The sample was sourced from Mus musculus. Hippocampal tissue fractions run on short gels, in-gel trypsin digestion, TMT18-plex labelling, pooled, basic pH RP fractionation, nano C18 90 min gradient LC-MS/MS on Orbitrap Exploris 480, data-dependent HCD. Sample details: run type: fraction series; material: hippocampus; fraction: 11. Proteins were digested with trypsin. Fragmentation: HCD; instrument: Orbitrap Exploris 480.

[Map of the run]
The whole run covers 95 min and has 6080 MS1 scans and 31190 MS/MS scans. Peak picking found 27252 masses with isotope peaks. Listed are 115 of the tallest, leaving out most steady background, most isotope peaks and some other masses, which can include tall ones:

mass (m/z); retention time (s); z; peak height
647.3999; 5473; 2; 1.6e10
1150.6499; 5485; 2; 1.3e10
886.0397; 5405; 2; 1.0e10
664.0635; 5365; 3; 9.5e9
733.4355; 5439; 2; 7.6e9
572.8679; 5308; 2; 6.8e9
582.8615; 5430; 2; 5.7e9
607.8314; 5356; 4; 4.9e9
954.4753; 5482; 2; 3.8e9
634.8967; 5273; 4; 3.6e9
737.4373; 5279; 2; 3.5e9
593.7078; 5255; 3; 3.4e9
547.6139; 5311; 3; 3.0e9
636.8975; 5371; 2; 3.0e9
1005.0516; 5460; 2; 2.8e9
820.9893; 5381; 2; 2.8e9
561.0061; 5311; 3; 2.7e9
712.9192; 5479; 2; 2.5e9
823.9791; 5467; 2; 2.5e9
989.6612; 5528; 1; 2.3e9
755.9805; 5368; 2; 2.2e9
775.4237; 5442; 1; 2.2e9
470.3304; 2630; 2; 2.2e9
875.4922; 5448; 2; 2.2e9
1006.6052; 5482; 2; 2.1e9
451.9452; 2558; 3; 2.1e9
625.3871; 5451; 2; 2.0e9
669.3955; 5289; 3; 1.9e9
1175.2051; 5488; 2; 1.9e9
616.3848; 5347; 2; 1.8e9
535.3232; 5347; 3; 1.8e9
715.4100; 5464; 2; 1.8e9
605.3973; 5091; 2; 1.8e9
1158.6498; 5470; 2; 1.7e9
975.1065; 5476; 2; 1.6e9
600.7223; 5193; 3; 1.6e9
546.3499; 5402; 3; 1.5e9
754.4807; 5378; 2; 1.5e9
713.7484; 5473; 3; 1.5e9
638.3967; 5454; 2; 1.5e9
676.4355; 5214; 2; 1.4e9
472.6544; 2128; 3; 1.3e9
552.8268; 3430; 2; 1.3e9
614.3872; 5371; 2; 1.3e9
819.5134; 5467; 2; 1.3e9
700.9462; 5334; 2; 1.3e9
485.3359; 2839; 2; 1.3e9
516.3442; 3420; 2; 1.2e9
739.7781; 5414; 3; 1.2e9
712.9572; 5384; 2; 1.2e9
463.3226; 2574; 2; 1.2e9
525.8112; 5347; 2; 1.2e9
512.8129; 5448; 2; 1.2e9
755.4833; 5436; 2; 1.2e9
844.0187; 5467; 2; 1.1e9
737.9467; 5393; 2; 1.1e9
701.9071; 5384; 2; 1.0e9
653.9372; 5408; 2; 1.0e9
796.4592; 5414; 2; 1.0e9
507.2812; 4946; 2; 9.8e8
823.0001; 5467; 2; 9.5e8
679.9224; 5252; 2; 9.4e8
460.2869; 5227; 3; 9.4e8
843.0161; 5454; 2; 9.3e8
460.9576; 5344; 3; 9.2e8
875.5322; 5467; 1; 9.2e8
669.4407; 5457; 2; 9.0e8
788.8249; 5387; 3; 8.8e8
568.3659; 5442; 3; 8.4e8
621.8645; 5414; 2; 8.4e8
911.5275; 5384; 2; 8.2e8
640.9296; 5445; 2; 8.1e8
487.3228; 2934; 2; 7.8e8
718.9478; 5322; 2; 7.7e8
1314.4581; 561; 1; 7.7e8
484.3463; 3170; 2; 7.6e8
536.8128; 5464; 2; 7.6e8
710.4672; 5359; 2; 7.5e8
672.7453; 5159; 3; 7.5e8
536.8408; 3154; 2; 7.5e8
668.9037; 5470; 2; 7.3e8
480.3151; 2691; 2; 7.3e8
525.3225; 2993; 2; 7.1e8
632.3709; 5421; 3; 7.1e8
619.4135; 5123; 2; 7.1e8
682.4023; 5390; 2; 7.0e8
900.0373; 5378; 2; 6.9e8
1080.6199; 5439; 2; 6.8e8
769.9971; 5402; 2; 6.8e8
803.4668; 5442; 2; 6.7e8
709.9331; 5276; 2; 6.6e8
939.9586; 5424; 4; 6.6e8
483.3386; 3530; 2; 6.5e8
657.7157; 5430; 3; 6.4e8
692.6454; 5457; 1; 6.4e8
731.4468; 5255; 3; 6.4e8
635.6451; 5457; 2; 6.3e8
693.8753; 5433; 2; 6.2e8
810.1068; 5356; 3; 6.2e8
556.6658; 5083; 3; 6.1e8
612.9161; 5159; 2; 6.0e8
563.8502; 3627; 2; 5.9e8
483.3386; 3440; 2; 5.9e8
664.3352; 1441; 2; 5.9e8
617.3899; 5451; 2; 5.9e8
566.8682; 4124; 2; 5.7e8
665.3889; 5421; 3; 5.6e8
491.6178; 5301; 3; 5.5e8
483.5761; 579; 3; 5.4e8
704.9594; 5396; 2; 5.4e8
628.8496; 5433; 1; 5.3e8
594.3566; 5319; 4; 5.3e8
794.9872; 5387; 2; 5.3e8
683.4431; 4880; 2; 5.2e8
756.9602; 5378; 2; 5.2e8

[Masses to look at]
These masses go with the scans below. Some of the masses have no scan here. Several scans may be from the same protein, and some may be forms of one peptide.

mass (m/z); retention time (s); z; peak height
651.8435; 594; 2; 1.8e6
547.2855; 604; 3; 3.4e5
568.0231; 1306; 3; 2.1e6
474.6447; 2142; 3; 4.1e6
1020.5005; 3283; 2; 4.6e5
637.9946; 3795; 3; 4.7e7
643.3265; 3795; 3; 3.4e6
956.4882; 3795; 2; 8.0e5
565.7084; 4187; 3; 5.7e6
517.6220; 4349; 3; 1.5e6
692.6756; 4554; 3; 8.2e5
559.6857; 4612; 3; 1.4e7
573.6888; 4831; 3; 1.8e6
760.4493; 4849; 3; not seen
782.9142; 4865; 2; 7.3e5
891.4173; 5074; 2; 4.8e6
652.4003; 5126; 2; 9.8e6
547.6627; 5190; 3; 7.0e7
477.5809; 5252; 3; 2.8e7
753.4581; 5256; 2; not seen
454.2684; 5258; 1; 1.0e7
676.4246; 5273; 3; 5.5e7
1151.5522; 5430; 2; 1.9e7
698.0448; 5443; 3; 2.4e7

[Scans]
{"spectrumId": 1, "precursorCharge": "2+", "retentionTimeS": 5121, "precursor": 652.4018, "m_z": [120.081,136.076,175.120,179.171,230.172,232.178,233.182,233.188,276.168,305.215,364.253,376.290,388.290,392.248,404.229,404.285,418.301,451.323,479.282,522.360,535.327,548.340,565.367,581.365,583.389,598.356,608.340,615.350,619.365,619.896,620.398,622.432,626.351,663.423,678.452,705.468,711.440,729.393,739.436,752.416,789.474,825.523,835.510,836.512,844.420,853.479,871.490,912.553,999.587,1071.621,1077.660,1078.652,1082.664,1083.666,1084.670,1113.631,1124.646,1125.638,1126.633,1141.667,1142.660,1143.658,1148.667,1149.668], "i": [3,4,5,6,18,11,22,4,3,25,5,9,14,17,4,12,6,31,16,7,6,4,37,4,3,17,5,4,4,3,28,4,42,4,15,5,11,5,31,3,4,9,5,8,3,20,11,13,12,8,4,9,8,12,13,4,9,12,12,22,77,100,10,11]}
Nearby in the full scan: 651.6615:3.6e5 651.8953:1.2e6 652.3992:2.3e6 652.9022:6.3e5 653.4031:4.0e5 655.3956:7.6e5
Best match: (+304.21)-SSFIGGK(+304.21) - 70%
Assignments:
m/z 626.35: b3
m/z 565.37: y3
m/z 451.32: y1
m/z 739.44: b4
m/z 305.22: intact tag
m/z 853.48: b6
m/z 598.36: a3
m/z 392.25: b1
m/z 479.28: b2
m/z 678.45: y4
m/z 912.55: y6
m/z 711.44: a4
m/z 825.52: y5
m/z 608.34: b3-H2O
m/z 364.25: a1
m/z 548.34: y3-NH3
m/z 120.08: imm(F)

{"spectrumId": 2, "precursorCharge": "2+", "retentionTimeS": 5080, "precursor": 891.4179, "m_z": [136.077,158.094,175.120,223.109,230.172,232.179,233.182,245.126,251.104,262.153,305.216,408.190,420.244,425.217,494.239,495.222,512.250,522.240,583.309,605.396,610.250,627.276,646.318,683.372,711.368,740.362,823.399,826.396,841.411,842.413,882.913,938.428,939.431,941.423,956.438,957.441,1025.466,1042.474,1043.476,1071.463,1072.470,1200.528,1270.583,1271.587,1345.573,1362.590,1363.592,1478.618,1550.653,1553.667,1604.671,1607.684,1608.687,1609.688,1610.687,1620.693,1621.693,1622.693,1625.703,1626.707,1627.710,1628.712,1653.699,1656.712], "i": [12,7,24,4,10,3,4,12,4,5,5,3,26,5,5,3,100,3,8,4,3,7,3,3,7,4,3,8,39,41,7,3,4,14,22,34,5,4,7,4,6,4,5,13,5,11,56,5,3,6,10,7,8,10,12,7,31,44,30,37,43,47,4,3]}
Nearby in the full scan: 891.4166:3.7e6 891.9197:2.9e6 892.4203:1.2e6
Best match: (+304.21)-DYQDDTLDSYSR - 99%
Assignments:
m/z 512.25: y4
m/z 842.41: y7 iso1
m/z 841.41: y7
m/z 420.24: b1
m/z 175.12: y1
m/z 956.44: y8
m/z 941.42: b5
m/z 136.08: imm(Y)
m/z 245.13: y2-NH3
m/z 1362.59: y11
m/z 826.40: b4
m/z 583.31: b2
m/z 711.37: b3
m/z 627.28: y5
m/z 158.09: y1-NH3
m/z 262.15: y2
m/z 425.22: y3
m/z 1270.58: b8
m/z 494.24: y4-H2O
m/z 305.22: intact tag
m/z 1345.57: y11-NH3
m/z 1042.47: b6
m/z 223.11: int SY-CO
m/z 740.36: y6
m/z 251.10: int SY
m/z 1071.46: y9
m/z 408.19: y3-NH3
m/z 823.40: y7-H2O
m/z 610.25: y5-NH3
m/z 938.43: y8-H2O
m/z 683.37: a3
m/z 495.22: y4-NH3

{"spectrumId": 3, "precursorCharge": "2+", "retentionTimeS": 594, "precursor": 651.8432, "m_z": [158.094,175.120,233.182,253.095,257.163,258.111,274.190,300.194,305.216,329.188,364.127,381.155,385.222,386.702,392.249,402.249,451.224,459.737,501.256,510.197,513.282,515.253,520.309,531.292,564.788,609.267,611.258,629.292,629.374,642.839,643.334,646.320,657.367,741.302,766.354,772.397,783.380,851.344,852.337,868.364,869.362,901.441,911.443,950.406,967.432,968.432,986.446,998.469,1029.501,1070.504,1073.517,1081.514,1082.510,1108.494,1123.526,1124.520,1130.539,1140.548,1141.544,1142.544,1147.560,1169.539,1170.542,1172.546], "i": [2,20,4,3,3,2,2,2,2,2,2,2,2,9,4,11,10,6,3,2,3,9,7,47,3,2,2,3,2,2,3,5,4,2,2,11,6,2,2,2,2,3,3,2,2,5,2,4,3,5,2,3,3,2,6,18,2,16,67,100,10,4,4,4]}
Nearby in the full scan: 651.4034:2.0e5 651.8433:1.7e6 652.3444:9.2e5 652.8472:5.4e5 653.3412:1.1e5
Best match: (+304.21)-SQHDEQVR - 99%
Assignments:
m/z 531.29: y4
m/z 175.12: y1
m/z 772.40: b4
m/z 402.25: y3
m/z 451.22: b5++
m/z 386.70: b4++
m/z 515.25: b6++
m/z 520.31: b2
m/z 783.38: y6
m/z 646.32: y5
m/z 392.25: b1
m/z 657.37: b3
m/z 901.44: b5
m/z 911.44: y7
m/z 513.28: y4-H2O
m/z 643.33: precursor-NH3++
m/z 629.29: y5-NH3
m/z 257.16: y2-NH3
m/z 564.79: b7++
m/z 1029.50: b6
m/z 158.09: y1-NH3
m/z 629.37: a3
m/z 642.84: precursor-H2O++
m/z 305.22: intact tag
m/z 766.35: y6-NH3
m/z 385.22: y3-NH3
m/z 510.20: int QHDE
m/z 381.16: int QHD
m/z 274.19: y2

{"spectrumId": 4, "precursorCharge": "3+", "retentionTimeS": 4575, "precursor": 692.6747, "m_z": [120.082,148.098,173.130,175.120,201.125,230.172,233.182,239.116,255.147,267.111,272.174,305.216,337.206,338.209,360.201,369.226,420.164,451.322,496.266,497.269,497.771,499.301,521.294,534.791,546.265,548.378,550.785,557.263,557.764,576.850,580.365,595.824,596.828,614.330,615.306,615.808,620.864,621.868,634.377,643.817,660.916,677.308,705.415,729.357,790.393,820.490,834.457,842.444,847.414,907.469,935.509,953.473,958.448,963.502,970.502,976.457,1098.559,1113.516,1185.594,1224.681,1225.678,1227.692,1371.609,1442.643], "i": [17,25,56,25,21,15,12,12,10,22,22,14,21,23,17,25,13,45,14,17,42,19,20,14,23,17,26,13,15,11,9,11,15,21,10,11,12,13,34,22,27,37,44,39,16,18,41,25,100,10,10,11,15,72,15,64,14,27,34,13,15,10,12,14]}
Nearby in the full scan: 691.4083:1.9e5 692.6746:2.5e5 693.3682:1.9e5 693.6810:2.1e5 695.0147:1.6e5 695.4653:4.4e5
Best match: (+304.21)-ESLAEEHEGLMGEGQR - 99%
Assignments:
m/z 847.41: y8
m/z 963.50: b6
m/z 976.46: y9
m/z 173.13: int SL-CO
m/z 705.42: b4
m/z 834.46: b5
m/z 677.31: y6
m/z 634.38: b3
m/z 1113.52: y10
m/z 550.79: b7++
m/z 175.12: y1
m/z 546.27: y5
m/z 643.82: b9++
m/z 267.11: int EH
m/z 201.13: int SL
m/z 521.29: b2
m/z 360.20: y3
m/z 790.39: y7
m/z 958.45: y9-H2O
m/z 557.76: y10++ iso1
m/z 305.22: intact tag
m/z 1442.64: y13
m/z 557.26: y10++
m/z 1371.61: y12
m/z 239.12: int EH-CO
m/z 615.81: b8++ iso1
m/z 935.51: a6
m/z 615.31: b8++

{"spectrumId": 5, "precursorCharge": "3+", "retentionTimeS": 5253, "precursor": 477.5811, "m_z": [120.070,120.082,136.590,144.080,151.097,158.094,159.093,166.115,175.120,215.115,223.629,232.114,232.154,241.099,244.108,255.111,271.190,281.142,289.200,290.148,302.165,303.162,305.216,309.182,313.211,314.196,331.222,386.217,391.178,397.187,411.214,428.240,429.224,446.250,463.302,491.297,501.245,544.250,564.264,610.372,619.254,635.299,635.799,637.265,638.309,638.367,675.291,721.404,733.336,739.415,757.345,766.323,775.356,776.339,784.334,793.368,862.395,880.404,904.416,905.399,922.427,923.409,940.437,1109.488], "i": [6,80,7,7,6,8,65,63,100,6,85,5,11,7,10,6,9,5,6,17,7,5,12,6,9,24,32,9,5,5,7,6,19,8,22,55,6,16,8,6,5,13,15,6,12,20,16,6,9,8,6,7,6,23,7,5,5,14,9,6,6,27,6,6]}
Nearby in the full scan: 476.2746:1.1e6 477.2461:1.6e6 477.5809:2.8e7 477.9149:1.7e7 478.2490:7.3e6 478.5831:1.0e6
Best match: (+304.21)-WFTMDDRR - 99%
Assignments:
m/z 175.12: y1
m/z 223.63: y3++
m/z 120.08: imm(F)
m/z 159.09: imm(W)
m/z 166.12: y2++
m/z 491.30: b1
m/z 331.22: y2
m/z 923.41: y7-NH3
m/z 314.20: y2-NH3
m/z 776.34: y6-NH3
m/z 463.30: a1
m/z 638.37: b2
m/z 429.22: y3-NH3
m/z 544.25: y4-NH3
m/z 675.29: y5-NH3
m/z 305.22: intact tag
m/z 313.21: y2-H2O
m/z 446.25: y3
m/z 739.42: b3
m/z 158.09: y1-NH3
m/z 922.43: y7-H2O
m/z 940.44: y7
m/z 775.36: y6-H2O
m/z 428.24: y3-H2O
m/z 215.12: y3-NH3++
m/z 610.37: a2
m/z 721.40: b3-H2O
m/z 793.37: y6
m/z 397.19: y6++
m/z 281.14: y4++

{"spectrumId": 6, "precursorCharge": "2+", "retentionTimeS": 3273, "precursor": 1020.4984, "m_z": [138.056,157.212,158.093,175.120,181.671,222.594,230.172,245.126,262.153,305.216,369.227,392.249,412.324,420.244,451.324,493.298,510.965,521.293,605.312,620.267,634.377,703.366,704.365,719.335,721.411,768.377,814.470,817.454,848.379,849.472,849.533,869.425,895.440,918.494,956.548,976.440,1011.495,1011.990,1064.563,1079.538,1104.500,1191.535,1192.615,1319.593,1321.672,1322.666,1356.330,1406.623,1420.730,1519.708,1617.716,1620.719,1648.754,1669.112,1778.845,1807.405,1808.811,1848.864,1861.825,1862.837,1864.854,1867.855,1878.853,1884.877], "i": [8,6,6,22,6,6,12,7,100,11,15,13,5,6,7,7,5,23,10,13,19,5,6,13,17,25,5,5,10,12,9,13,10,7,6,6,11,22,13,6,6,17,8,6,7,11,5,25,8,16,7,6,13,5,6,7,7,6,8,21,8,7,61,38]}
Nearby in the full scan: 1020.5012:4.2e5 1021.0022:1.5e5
Best match: (+304.21)-SELSQSQQEVNEDSR - 99%
Assignments:
m/z 262.15: y2
m/z 1406.62: y12
m/z 521.29: b2
m/z 175.12: y1
m/z 1011.99: precursor-NH3++
m/z 634.38: b3
m/z 1191.54: y10
m/z 721.41: b4
m/z 1519.71: y13
m/z 392.25: b1
m/z 1064.56: b7
m/z 719.34: y6
m/z 1648.75: y14
m/z 620.27: y5
m/z 849.47: b5
m/z 1011.50: precursor-H2O++
m/z 1322.67: b9 iso1
m/z 305.22: intact tag
m/z 848.38: y7
m/z 1420.73: b10
m/z 1192.62: b8
m/z 493.30: a2
m/z 1321.67: b9
m/z 918.49: b6-H2O
m/z 245.13: y2-NH3
m/z 158.09: y1-NH3
m/z 976.44: y8
m/z 1319.59: y11
m/z 1778.85: b13
m/z 1848.86: b14-NH3
m/z 1104.50: y9

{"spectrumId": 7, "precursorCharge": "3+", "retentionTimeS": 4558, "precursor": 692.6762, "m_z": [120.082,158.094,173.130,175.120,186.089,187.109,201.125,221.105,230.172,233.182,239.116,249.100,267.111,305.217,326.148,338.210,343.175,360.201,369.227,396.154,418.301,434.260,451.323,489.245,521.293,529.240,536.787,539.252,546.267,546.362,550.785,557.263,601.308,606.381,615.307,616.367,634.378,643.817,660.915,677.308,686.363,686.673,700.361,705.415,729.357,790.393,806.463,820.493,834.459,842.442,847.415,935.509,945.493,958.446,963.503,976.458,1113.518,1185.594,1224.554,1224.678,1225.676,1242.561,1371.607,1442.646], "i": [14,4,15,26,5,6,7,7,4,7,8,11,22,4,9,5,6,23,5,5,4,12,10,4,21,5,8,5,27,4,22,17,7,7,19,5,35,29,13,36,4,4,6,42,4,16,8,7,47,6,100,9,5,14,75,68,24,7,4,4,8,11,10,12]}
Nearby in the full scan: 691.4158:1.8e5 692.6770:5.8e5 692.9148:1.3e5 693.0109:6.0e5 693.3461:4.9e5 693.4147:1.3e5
Same precursor as scan 4 and at about the same time. Recurring here: that scan's y6, y7, y8, y9, y10, y10++, y12 and y13.
Best match: (+304.21)-ESLAEEHEGLMGEGQR - 99%
Assignments:
m/z 847.42: y8
m/z 963.50: b6
m/z 976.46: y9
m/z 834.46: b5
m/z 705.42: b4
m/z 677.31: y6
m/z 634.38: b3
m/z 643.82: b9++
m/z 546.27: y5
m/z 175.12: y1
m/z 1113.52: y10
m/z 360.20: y3
m/z 550.79: b7++
m/z 267.11: int EH
m/z 521.29: b2
m/z 615.31: b8++
m/z 557.26: y10++
m/z 790.39: y7
m/z 173.13: int SL-CO
m/z 958.45: y9-H2O
m/z 434.26: b1
m/z 1442.65: y13
m/z 249.10: int EH-H2O
m/z 1242.56: y11
m/z 1371.61: y12
m/z 935.51: a6
m/z 239.12: int EH-CO
m/z 806.46: a5
m/z 201.13: int SL
m/z 606.38: a3
m/z 343.18: y3-NH3
m/z 700.36: b10++
m/z 529.24: y5-NH3
m/z 396.15: int EEH
m/z 945.49: b6-H2O
m/z 186.09: int GQ
m/z 616.37: b3-H2O
m/z 489.25: y4
m/z 305.22: intact tag
m/z 686.67: precursor-H2O+++
m/z 1224.55: y11-H2O
m/z 158.09: y1-NH3

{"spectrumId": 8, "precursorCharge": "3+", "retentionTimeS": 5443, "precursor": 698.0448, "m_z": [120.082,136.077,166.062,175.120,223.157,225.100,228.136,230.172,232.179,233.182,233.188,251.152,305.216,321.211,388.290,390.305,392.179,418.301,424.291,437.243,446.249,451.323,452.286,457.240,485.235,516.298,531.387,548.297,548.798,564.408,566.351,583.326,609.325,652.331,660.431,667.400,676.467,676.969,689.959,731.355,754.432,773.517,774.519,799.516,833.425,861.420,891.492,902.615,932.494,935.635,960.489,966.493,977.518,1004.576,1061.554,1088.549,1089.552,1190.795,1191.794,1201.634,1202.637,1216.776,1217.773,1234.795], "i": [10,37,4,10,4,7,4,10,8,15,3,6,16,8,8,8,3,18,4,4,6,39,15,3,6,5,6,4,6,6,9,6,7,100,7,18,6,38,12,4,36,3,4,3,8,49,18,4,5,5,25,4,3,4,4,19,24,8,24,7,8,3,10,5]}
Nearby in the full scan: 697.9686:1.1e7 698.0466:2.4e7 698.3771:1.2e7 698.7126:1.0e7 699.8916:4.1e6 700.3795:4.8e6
Best match: (+304.21)-FMDYVQLHSTDK(+304.21) - 99%
Assignments:
m/z 861.42: b4
m/z 451.32: y1
m/z 136.08: imm(Y)
m/z 754.43: y4
m/z 960.49: b5
m/z 1089.55: b6 iso1
m/z 1088.55: b6
m/z 667.40: y3
m/z 891.49: y5
m/z 305.22: intact tag
m/z 452.29: b1
m/z 120.08: imm(F)
m/z 566.35: y2
m/z 833.43: a4
m/z 1202.64: b7 iso1
m/z 1201.63: b7
m/z 446.25: y5++
m/z 583.33: b2
m/z 932.49: a5
m/z 1004.58: y6
m/z 437.24: y5-H2O++
m/z 424.29: a1

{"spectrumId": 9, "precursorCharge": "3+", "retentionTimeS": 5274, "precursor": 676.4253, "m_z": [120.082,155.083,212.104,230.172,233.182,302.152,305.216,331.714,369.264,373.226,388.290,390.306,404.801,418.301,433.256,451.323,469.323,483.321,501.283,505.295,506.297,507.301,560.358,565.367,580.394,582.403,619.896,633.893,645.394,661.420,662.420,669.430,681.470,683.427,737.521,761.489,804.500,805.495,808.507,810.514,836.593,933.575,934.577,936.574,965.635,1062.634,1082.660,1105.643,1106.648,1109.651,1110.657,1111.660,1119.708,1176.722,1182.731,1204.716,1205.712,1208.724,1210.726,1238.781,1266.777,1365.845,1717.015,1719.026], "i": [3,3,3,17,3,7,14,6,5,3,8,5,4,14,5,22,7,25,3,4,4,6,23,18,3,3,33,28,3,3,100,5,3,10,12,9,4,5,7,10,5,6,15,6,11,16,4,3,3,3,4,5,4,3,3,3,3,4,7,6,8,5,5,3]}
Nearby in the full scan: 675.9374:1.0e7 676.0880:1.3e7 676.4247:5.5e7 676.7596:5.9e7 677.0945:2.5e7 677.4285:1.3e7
Best match: (+304.21)-K(+304.21)VEPGFVPNK(+304.21) - 99%
Assignments:
m/z 662.42: y3
m/z 633.89: b6++
m/z 483.32: b3++
m/z 560.36: b5++
m/z 451.32: y1
m/z 565.37: y2
m/z 1062.63: y7
m/z 305.22: intact tag
m/z 737.52: b1
m/z 965.64: b3
m/z 683.43: b7++
m/z 761.49: y4
m/z 1266.78: b6
m/z 302.15: int PGF
m/z 1238.78: a6
m/z 331.71: y3++
m/z 836.59: b2
m/z 1365.85: b7
m/z 369.26: b1++
m/z 1119.71: b5
m/z 120.08: imm(F)
m/z 645.39: y3-NH3
m/z 212.10: int PN
m/z 155.08: int PG

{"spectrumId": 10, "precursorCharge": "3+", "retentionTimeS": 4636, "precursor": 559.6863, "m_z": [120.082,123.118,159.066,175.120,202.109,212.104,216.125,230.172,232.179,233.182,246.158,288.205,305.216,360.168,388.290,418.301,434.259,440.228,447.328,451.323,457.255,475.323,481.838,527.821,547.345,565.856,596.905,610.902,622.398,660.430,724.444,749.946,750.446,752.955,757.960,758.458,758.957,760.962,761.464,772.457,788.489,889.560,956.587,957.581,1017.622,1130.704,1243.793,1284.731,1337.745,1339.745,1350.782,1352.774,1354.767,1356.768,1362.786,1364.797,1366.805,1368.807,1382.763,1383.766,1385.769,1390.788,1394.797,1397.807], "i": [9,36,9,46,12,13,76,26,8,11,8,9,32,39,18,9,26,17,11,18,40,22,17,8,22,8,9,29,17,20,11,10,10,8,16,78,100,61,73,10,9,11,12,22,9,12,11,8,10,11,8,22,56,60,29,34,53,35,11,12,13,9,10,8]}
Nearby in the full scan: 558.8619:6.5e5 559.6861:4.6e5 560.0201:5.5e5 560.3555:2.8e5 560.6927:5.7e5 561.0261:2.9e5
Best match: (+304.21)-ELLQK(+304.21)PNAR - 99%
Assignments:
m/z 175.12: y1
m/z 457.26: y4
m/z 305.22: intact tag
m/z 610.90: b5++
m/z 434.26: b1
m/z 547.35: b2
m/z 660.43: b3
m/z 622.40: y8++
m/z 440.23: y4-NH3
m/z 1130.70: y7
m/z 889.56: y5
m/z 1243.79: y8
m/z 1017.62: y6
m/z 788.49: b4
m/z 565.86: y7++
m/z 246.16: y2

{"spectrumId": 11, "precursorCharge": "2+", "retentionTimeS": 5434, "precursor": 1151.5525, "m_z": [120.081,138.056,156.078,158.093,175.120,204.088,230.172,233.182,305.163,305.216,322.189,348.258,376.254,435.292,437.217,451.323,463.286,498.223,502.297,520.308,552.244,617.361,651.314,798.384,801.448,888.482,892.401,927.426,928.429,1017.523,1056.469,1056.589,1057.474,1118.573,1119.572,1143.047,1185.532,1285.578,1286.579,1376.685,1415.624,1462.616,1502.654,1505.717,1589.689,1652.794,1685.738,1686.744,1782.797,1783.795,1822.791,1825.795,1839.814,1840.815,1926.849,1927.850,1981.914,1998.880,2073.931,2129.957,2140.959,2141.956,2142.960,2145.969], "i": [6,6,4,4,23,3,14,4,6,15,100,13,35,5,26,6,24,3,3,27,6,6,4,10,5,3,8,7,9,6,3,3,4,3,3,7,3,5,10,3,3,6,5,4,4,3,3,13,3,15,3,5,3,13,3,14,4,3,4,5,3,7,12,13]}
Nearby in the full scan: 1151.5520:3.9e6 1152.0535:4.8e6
Best match: (+304.21)-ASGPPSSETQEEFVDDFR - 99%
Assignments:
m/z 322.19: y2
m/z 376.25: b1
m/z 520.31: b3
m/z 437.22: y3
m/z 463.29: b2
m/z 175.12: y1
m/z 305.22: intact tag
m/z 348.26: a1
m/z 798.38: y6
m/z 927.43: y7
m/z 1143.05: precursor-NH3++
m/z 617.36: b4
m/z 120.08: imm(F)
m/z 552.24: y4
m/z 305.16: y2-NH3
m/z 1017.52: b8
m/z 1285.58: y10
m/z 801.45: b6
m/z 435.29: a2
m/z 1057.47: y8 iso1
m/z 651.31: y5
m/z 158.09: y1-NH3
m/z 1056.47: y8
m/z 498.22: int PPSSE
m/z 1119.57: b9 iso1
m/z 888.48: b7
m/z 1822.79: y16-NH3
m/z 502.30: b3-H2O
m/z 1839.81: y16
m/z 1926.85: y17
m/z 1118.57: b9
m/z 1685.74: y14
m/z 1782.80: y15

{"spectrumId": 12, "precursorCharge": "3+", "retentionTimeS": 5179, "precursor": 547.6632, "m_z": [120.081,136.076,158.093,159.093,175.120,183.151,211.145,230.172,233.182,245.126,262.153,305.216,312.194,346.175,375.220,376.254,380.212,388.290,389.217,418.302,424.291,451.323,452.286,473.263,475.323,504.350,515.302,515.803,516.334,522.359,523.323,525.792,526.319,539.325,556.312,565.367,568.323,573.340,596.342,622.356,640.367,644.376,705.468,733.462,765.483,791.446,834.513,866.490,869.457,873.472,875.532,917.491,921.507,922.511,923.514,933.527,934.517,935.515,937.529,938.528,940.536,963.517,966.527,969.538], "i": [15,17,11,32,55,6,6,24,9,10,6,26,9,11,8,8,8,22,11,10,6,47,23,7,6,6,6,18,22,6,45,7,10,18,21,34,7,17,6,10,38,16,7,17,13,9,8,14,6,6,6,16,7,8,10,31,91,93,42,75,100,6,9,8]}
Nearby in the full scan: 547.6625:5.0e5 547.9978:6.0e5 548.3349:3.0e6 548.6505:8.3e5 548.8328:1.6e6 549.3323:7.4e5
Best match: (+304.21)-SFTHVSINK(+304.21) - 98%
Assignments:
m/z 451.32: y1
m/z 640.37: b3
m/z 565.37: y2
m/z 305.22: intact tag
m/z 120.08: imm(F)
m/z 765.48: y4
m/z 389.22: b4++
m/z 622.36: b3-H2O
m/z 380.21: b4-H2O++
m/z 473.26: b6-H2O++

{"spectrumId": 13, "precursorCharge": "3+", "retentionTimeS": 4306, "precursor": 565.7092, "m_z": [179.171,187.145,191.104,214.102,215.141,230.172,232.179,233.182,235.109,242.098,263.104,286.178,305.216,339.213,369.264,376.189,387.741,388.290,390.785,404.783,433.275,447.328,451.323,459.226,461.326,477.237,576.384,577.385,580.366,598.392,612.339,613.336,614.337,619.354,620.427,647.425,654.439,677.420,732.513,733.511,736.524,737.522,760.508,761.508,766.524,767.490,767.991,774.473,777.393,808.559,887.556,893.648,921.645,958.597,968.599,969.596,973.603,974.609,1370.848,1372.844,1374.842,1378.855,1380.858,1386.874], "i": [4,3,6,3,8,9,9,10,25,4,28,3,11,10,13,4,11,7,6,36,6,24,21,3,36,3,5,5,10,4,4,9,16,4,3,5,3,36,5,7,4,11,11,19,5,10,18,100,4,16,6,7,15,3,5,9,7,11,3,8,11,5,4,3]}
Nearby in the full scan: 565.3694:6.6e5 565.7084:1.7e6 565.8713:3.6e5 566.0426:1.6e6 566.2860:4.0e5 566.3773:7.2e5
Best match: (+304.21)-K(+304.21)ALPPEK(+304.21) - 99%
Assignments:
m/z 774.47: y4
m/z 677.42: y3
m/z 461.33: b3++
m/z 404.78: b2++
m/z 451.32: y1
m/z 808.56: b2
m/z 921.65: b3
m/z 369.26: b1++
m/z 387.74: y4++
m/z 737.52: b1
m/z 305.22: intact tag
m/z 339.21: y3++
m/z 580.37: y2
m/z 893.65: a3
m/z 887.56: y5
m/z 958.60: y6

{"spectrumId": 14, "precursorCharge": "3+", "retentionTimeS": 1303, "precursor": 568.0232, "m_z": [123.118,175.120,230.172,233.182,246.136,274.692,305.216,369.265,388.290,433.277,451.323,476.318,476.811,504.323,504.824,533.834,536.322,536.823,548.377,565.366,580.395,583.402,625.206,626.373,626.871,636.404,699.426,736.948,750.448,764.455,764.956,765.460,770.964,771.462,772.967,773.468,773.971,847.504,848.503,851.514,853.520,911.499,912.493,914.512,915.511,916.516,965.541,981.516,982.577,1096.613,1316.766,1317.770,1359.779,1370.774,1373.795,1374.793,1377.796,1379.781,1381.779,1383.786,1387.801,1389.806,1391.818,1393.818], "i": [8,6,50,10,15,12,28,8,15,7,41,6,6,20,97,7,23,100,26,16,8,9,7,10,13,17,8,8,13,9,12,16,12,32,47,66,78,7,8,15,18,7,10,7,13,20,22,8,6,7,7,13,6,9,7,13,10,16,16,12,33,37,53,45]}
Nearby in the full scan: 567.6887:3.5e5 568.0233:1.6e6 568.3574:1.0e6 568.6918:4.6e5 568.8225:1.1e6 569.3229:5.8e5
Best match: (+304.21)-K(+304.21)SQNANK(+304.21) - 90%
Assignments:
m/z 451.32: y1
m/z 305.22: intact tag
m/z 965.54: y6
m/z 636.40: y3
m/z 565.37: y2
m/z 750.45: y4
m/z 626.87: b6++ iso1
m/z 626.37: b6++
m/z 369.27: b1++
m/z 533.83: b4++
m/z 476.81: b3++

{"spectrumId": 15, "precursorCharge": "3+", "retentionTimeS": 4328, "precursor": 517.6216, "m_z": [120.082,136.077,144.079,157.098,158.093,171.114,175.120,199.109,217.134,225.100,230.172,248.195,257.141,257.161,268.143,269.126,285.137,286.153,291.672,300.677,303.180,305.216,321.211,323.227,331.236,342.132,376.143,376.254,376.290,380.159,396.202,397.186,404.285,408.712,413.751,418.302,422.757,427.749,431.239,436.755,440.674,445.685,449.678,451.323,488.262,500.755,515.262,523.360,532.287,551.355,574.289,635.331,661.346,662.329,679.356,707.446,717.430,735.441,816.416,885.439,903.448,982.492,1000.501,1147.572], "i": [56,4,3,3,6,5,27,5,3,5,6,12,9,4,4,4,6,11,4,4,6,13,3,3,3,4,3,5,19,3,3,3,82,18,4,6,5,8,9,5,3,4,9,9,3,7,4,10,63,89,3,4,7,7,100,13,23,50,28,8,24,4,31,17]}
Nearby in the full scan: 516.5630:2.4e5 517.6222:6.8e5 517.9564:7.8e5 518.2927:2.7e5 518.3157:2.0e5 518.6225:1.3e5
Best match: (+304.21)-VFPSHFTQQR - 99%
Assignments:
m/z 679.36: y5
m/z 551.36: b2
m/z 404.29: b1
m/z 532.29: y4
m/z 120.08: imm(F)
m/z 735.44: b4
m/z 1000.50: y8
m/z 816.42: y6
m/z 175.12: y1
m/z 903.45: y7
m/z 717.43: b4-H2O
m/z 376.29: a1
m/z 408.71: y6++
m/z 1147.57: y9
m/z 707.45: a4
m/z 305.22: intact tag
m/z 286.15: y2-NH3
m/z 523.36: a2
m/z 257.14: int HF-CO
m/z 431.24: y3
m/z 427.75: b5-H2O++
m/z 885.44: y7-H2O
m/z 661.35: y5-H2O
m/z 500.76: y8++
m/z 662.33: y5-NH3
m/z 285.14: int HF
m/z 303.18: y2
m/z 158.09: y1-NH3
m/z 225.10: int SH
m/z 436.76: b5++
m/z 982.49: y8-H2O
m/z 515.26: y4-NH3
m/z 574.29: y9++

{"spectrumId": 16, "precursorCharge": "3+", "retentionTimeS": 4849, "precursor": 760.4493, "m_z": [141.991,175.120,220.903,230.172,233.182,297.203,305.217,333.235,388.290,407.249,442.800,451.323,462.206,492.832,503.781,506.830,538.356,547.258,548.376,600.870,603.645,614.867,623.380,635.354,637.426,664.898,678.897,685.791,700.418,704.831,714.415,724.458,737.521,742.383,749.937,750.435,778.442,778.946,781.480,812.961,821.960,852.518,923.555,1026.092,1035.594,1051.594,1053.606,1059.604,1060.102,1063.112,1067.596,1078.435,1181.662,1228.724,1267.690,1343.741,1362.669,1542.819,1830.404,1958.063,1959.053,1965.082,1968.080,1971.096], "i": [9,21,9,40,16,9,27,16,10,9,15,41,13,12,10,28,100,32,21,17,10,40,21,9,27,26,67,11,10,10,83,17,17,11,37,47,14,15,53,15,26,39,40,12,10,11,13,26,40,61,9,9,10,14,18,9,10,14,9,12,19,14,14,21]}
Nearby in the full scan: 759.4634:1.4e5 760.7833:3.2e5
Best match: (+304.21)-K(+304.21)FQSEQAAGSVSK(+304.21) - 99%
Assignments:
m/z 538.36: y2
m/z 714.42: b7++
m/z 678.90: b6++
m/z 781.48: y5
m/z 750.44: b8++ iso1
m/z 451.32: y1
m/z 923.56: y7
m/z 614.87: b5++
m/z 852.52: y6
m/z 749.94: b8++
m/z 506.83: b3++
m/z 637.43: y3
m/z 305.22: intact tag
m/z 821.96: b10++
m/z 1267.69: y10
m/z 737.52: b1
m/z 724.46: y4
m/z 778.95: b9++ iso1
m/z 442.80: b2++
m/z 812.96: b10-H2O++
m/z 1228.72: b5
m/z 1542.82: y12
m/z 778.44: b9++

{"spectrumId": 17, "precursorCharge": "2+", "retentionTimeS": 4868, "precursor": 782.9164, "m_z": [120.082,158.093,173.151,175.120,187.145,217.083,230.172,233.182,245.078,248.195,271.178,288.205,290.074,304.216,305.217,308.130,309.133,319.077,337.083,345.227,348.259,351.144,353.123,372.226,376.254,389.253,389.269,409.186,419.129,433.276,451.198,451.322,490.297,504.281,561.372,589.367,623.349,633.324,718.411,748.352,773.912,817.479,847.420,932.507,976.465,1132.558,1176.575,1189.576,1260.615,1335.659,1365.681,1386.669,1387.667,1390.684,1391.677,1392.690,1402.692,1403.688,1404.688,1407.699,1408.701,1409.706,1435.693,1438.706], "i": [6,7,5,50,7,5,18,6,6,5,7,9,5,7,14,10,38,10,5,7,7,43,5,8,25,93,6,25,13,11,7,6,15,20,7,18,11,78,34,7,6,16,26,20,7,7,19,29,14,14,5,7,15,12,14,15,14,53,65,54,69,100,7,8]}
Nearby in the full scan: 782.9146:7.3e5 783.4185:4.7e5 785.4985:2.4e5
Best match: (+304.21)-AGGVEVDEDTIR - 99%
Assignments:
m/z 389.25: y3
m/z 633.32: y5
m/z 175.12: y1
m/z 718.41: b5
m/z 1189.58: y11
m/z 847.42: y7
m/z 376.25: b1
m/z 504.28: y4
m/z 932.51: b7
m/z 1176.58: b9
m/z 589.37: b4
m/z 817.48: b6
m/z 490.30: b3
m/z 305.22: intact tag
m/z 433.28: b2
m/z 288.21: y2
m/z 372.23: y3-NH3
m/z 976.47: y8
m/z 271.18: y2-NH3
m/z 348.26: a1
m/z 1132.56: y10
m/z 748.35: y6
m/z 158.09: y1-NH3
m/z 561.37: a4
m/z 245.08: int DE
m/z 773.91: precursor-H2O++
m/z 217.08: int DT

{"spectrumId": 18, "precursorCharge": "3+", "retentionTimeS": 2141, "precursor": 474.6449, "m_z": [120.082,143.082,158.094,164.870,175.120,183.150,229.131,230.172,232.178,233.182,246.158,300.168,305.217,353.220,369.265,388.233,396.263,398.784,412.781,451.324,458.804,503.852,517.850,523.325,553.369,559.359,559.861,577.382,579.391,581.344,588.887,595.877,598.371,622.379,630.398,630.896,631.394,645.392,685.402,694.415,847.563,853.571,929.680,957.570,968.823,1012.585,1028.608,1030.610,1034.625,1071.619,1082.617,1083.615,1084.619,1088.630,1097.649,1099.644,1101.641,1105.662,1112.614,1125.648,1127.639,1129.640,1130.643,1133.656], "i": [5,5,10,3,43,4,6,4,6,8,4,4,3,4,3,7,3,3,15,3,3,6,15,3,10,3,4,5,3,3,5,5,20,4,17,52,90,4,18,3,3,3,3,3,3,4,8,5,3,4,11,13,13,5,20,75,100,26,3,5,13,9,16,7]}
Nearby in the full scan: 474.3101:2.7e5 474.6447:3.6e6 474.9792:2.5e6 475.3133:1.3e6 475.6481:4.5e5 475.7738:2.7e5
Best match: (+304.21)-K(+304.21)SPIAAAR - 99%
Assignments:
m/z 175.12: y1
m/z 598.37: y6
m/z 685.40: y7
m/z 412.78: b2++
m/z 517.85: b4++
m/z 158.09: y1-NH3
m/z 553.37: b5++
m/z 388.23: y4
m/z 229.13: y2-NH3
m/z 588.89: b6++
m/z 300.17: y3-NH3
m/z 353.22: int PIAA
m/z 246.16: y2
m/z 369.27: b1++
m/z 581.34: y6-NH3
m/z 305.22: intact tag

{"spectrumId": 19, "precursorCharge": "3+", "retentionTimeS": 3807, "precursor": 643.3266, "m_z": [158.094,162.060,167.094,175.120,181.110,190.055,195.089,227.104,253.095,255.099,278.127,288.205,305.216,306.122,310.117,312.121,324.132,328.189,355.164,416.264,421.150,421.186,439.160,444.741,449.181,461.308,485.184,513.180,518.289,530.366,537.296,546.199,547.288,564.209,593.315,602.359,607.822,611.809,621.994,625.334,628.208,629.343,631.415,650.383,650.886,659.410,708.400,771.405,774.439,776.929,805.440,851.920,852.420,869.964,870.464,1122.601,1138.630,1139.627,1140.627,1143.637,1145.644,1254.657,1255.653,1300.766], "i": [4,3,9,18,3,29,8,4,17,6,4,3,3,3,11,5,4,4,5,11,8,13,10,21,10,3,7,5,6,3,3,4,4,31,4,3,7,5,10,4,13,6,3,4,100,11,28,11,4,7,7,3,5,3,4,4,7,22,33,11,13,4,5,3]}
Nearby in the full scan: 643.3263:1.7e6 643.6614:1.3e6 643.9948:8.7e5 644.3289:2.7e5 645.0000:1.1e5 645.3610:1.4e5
Best match: (+42.01)-M(+15.99)EGHDPK(+304.21)EPEQLR - 99%
Assignments:
m/z 650.89: y8++
m/z 564.21: b5-CH4SO
m/z 190.06: b1
m/z 708.40: y9++
m/z 175.12: y1
m/z 253.10: int HD
m/z 628.21: b5
m/z 416.26: y3
m/z 659.41: int PK(+304.21)E
m/z 310.12: int GHD
m/z 771.41: y6
m/z 439.16: int EGHD
m/z 621.99: precursor-CH4SO+++
m/z 449.18: b4-CH4SO
m/z 167.09: int GH-CO
m/z 195.09: int GH
m/z 776.93: y10++
m/z 485.18: a4
m/z 805.44: y11++
m/z 255.10: b2-CH4SO
m/z 518.29: y10+++
m/z 312.12: b3-CH4SO
m/z 355.16: int PEQ
m/z 513.18: b4
m/z 625.33: y5-NH3
m/z 324.13: int EGH
m/z 227.10: int EP
m/z 774.44: int DPK(+304.21)E
m/z 158.09: y1-NH3
m/z 870.46: y12++ iso1
m/z 1300.77: y8
m/z 530.37: int PK(+304.21)
m/z 288.21: y2
m/z 305.22: intact tag
m/z 537.30: y11+++
m/z 162.06: a1
m/z 602.36: y7++
m/z 306.12: int EGH-H2O
m/z 869.96: y12++

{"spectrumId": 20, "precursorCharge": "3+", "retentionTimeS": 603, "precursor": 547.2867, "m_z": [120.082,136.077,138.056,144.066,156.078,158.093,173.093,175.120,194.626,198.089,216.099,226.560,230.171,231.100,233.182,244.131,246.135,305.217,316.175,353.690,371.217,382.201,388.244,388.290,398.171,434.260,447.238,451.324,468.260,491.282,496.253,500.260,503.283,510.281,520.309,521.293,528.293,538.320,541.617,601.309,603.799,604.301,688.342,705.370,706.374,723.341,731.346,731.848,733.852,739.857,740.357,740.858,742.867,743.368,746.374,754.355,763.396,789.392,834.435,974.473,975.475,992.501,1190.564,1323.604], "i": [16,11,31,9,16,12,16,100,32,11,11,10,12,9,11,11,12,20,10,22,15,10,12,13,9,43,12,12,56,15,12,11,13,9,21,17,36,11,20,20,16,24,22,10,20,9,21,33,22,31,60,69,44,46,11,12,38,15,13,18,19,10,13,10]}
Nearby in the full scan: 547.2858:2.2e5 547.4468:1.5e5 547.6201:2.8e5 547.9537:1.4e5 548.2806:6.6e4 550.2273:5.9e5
Best match: (+304.21)-ESQGGATSTEGRR - 99%
Assignments:
m/z 175.12: y1
m/z 434.26: b1
m/z 763.40: b5
m/z 194.63: y3++
m/z 604.30: y12++ iso1
m/z 688.34: y6-NH3
m/z 601.31: y5-NH3
m/z 706.37: b4
m/z 305.22: intact tag
m/z 975.48: y10-NH3 iso1
m/z 974.47: y10-NH3
m/z 521.29: b2
m/z 603.80: y12++
m/z 371.22: y3-NH3
m/z 789.39: y7-NH3
m/z 834.44: b6
m/z 503.28: b2-H2O
m/z 388.24: y3
m/z 158.09: y1-NH3
m/z 496.25: y10++
m/z 746.37: b5-NH3
m/z 500.26: y4-NH3
m/z 705.37: y6

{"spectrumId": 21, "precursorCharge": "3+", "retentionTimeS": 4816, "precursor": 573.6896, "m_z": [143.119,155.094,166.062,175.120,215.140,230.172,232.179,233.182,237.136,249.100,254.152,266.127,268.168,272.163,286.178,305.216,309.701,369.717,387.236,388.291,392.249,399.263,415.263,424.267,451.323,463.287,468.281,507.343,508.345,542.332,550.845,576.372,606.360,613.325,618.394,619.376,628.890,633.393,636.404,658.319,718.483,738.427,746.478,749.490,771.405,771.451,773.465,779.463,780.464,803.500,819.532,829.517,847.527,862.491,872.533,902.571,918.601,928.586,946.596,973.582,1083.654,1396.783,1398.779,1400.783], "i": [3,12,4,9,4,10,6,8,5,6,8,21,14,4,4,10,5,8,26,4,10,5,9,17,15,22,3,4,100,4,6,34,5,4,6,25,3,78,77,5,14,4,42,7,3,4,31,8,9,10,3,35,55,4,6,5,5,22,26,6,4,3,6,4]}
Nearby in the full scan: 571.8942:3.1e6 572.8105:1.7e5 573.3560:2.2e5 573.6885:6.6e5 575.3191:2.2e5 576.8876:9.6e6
Best match: (+304.21)-SALGITVHQGK(+304.21) - 99%
Assignments:
m/z 508.35: y2
m/z 633.39: b4
m/z 636.40: y3
m/z 847.53: b6
m/z 746.48: b5
m/z 829.52: b6-H2O
m/z 576.37: b3
m/z 773.47: y4
m/z 387.24: y4++
m/z 946.60: b7
m/z 619.38: y3-NH3
m/z 928.59: b7-H2O
m/z 463.29: b2
m/z 266.13: int HQ
m/z 451.32: y1
m/z 718.48: a5
m/z 392.25: b1
m/z 305.22: intact tag
m/z 254.15: int GIT-H2O
m/z 973.58: y6
m/z 872.53: y5
m/z 618.39: y3-H2O
m/z 606.36: b9++
m/z 237.14: int VH
m/z 918.60: a7
m/z 542.33: b8++
m/z 215.14: int IT
m/z 272.16: int GIT
m/z 1083.65: b8
m/z 819.53: a6
m/z 628.89: y9++

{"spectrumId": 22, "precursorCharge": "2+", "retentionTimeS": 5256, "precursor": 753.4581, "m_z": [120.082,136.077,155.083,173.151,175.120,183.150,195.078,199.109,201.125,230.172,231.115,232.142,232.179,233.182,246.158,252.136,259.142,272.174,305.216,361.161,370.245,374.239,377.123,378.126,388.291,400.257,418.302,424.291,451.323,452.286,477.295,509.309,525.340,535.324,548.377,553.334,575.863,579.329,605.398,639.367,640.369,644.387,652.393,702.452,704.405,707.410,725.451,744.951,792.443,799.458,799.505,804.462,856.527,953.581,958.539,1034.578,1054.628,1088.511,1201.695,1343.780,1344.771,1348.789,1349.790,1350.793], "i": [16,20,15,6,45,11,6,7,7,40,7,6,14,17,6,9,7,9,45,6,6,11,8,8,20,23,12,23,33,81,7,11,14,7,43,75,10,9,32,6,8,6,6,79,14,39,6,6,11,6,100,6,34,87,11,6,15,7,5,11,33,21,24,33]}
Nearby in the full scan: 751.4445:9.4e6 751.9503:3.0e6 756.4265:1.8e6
Best match: (+304.21)-FTPGPPGPK(+304.21) - 99%
Assignments:
m/z 799.51: y5
m/z 953.58: y7
m/z 452.29: b1
m/z 702.45: y4
m/z 553.33: b2
m/z 305.22: intact tag
m/z 548.38: y2
m/z 707.41: b4
m/z 856.53: y6
m/z 451.32: y1
m/z 605.40: y3
m/z 400.26: y5++
m/z 424.29: a1
m/z 120.08: imm(F)
m/z 1054.63: y8
m/z 155.08: int PG
m/z 525.34: a2
m/z 958.54: b7
m/z 252.14: int PGP
m/z 535.32: b2-H2O
m/z 199.11: int TP
m/z 477.30: y7++
m/z 804.46: b5
m/z 744.95: precursor-NH3++

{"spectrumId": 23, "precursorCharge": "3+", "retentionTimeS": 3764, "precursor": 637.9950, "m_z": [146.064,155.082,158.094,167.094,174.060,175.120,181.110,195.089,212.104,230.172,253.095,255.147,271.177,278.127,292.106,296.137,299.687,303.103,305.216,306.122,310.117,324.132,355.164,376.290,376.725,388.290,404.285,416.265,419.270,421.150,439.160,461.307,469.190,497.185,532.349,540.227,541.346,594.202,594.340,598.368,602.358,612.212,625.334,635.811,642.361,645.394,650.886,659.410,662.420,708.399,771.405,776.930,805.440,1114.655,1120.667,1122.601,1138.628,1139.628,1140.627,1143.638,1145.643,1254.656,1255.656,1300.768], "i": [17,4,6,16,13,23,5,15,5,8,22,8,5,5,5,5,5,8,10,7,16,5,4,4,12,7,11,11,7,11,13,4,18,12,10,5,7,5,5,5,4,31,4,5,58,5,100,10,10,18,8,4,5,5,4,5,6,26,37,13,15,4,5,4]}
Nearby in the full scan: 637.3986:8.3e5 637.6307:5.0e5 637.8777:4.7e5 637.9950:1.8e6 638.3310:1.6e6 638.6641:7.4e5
Against scan 19, the neutral mass is about 15.99 Da lighter. Recurring here: scan 19's y3, y6, y7++, y8, y8++, y9++, y10++ and y11++. Shifted by that mass: that scan's b1 to 174.06, b4 to 497.19, b5 to 612.21.
Best match: (+42.01)-MEGHDPK(+304.21)EPEQLR - 99%
Assignments:
m/z 650.89: y8++
m/z 642.36: y5
m/z 612.21: b5
m/z 175.12: y1
m/z 253.10: int HD
m/z 708.40: y9++
m/z 469.19: a4
m/z 146.06: a1
m/z 310.12: int GHD
m/z 167.09: int GH-CO
m/z 195.09: int GH
m/z 174.06: b1
m/z 439.16: int EGHD
m/z 497.19: b4
m/z 416.27: y3
m/z 305.22: intact tag
m/z 659.41: int PK(+304.21)E
m/z 771.41: y6
m/z 303.10: b2
m/z 306.12: int EGH-H2O
m/z 158.09: y1-NH3
m/z 324.13: int EGH
m/z 635.81: b8++
m/z 805.44: y11++
m/z 594.20: b5-H2O
m/z 645.39: int DPK(+304.21)
m/z 271.18: y2-NH3
m/z 355.16: int PEQ
m/z 776.93: y10++
m/z 602.36: y7++
m/z 625.33: y5-NH3
m/z 1300.77: y8

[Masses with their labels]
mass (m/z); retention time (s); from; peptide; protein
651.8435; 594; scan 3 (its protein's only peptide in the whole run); (+304.21)-SQHDEQVR; Lmnb2 (rests on one peptide)
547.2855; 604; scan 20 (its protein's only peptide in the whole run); (+304.21)-ESQGGATSTEGRR; Spart (rests on one peptide)
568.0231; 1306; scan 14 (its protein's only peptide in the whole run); (+304.21)-K(+304.21)SQNANK(+304.21); Tmx4 (rests on one peptide)
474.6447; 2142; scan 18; (+304.21)-K(+304.21)SPIAAAR; Shank3
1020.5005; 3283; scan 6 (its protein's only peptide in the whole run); (+304.21)-SELSQSQQEVNEDSR; Mcc (rests on one peptide)
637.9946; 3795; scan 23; (+42.01)-MEGHDPK(+304.21)EPEQLR; Heterogeneous nuclear ribonucleoprotein A3 (B2RXM2)
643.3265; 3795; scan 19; (+42.01)-M(+15.99)EGHDPK(+304.21)EPEQLR; Heterogeneous nuclear ribonucleoprotein A3 (B2RXM2)
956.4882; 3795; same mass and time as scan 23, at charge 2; (+42.01)-MEGHDPK(+304.21)EPEQLR; Heterogeneous nuclear ribonucleoprotein A3 (B2RXM2)
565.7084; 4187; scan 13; (+304.21)-K(+304.21)ALPPEK(+304.21); Hnrnpu
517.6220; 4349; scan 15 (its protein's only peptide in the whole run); (+304.21)-VFPSHFTQQR; Huwe1 (rests on one peptide)
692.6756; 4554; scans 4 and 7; (+304.21)-ESLAEEHEGLMGEGQR; Cpsf1
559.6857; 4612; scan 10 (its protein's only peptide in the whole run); (+304.21)-ELLQK(+304.21)PNAR; Grm3 (rests on one peptide)
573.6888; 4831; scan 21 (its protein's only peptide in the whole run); (+304.21)-SALGITVHQGK(+304.21); Keap1 (rests on one peptide)
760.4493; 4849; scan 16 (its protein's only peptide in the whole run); (+304.21)-K(+304.21)FQSEQAAGSVSK(+304.21); Fis1 (rests on one peptide)
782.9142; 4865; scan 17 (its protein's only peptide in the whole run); (+304.21)-AGGVEVDEDTIR; Hs6st1 (rests on one peptide)
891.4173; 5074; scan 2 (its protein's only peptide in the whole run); (+304.21)-DYQDDTLDSYSR; Ylpm1 (rests on one peptide)
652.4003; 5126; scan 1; (+304.21)-SSFIGGK(+304.21) (uncertain); -
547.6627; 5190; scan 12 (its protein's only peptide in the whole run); (+304.21)-SFTHVSINK(+304.21); Lgi1 (rests on one peptide)
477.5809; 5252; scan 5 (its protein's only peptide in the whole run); (+304.21)-WFTMDDRR; Adap1 (rests on one peptide)
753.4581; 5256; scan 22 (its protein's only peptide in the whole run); (+304.21)-FTPGPPGPK(+304.21); Smchd1 (rests on one peptide)
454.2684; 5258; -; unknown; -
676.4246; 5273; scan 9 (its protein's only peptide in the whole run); (+304.21)-K(+304.21)VEPGFVPNK(+304.21); Stk32c (rests on one peptide)
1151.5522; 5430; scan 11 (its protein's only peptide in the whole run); (+304.21)-ASGPPSSETQEEFVDDFR; Clip1 (rests on one peptide)
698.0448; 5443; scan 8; (+304.21)-FMDYVQLHSTDK(+304.21); Shank3

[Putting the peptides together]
- Scans 8 and 18: 2 peptides of SH3 and multiple ankyrin repeat domains protein 3 (Shank3, Q4ACU6). These scans cover residues 119-130 and 1528-1535 of its 1730 residues.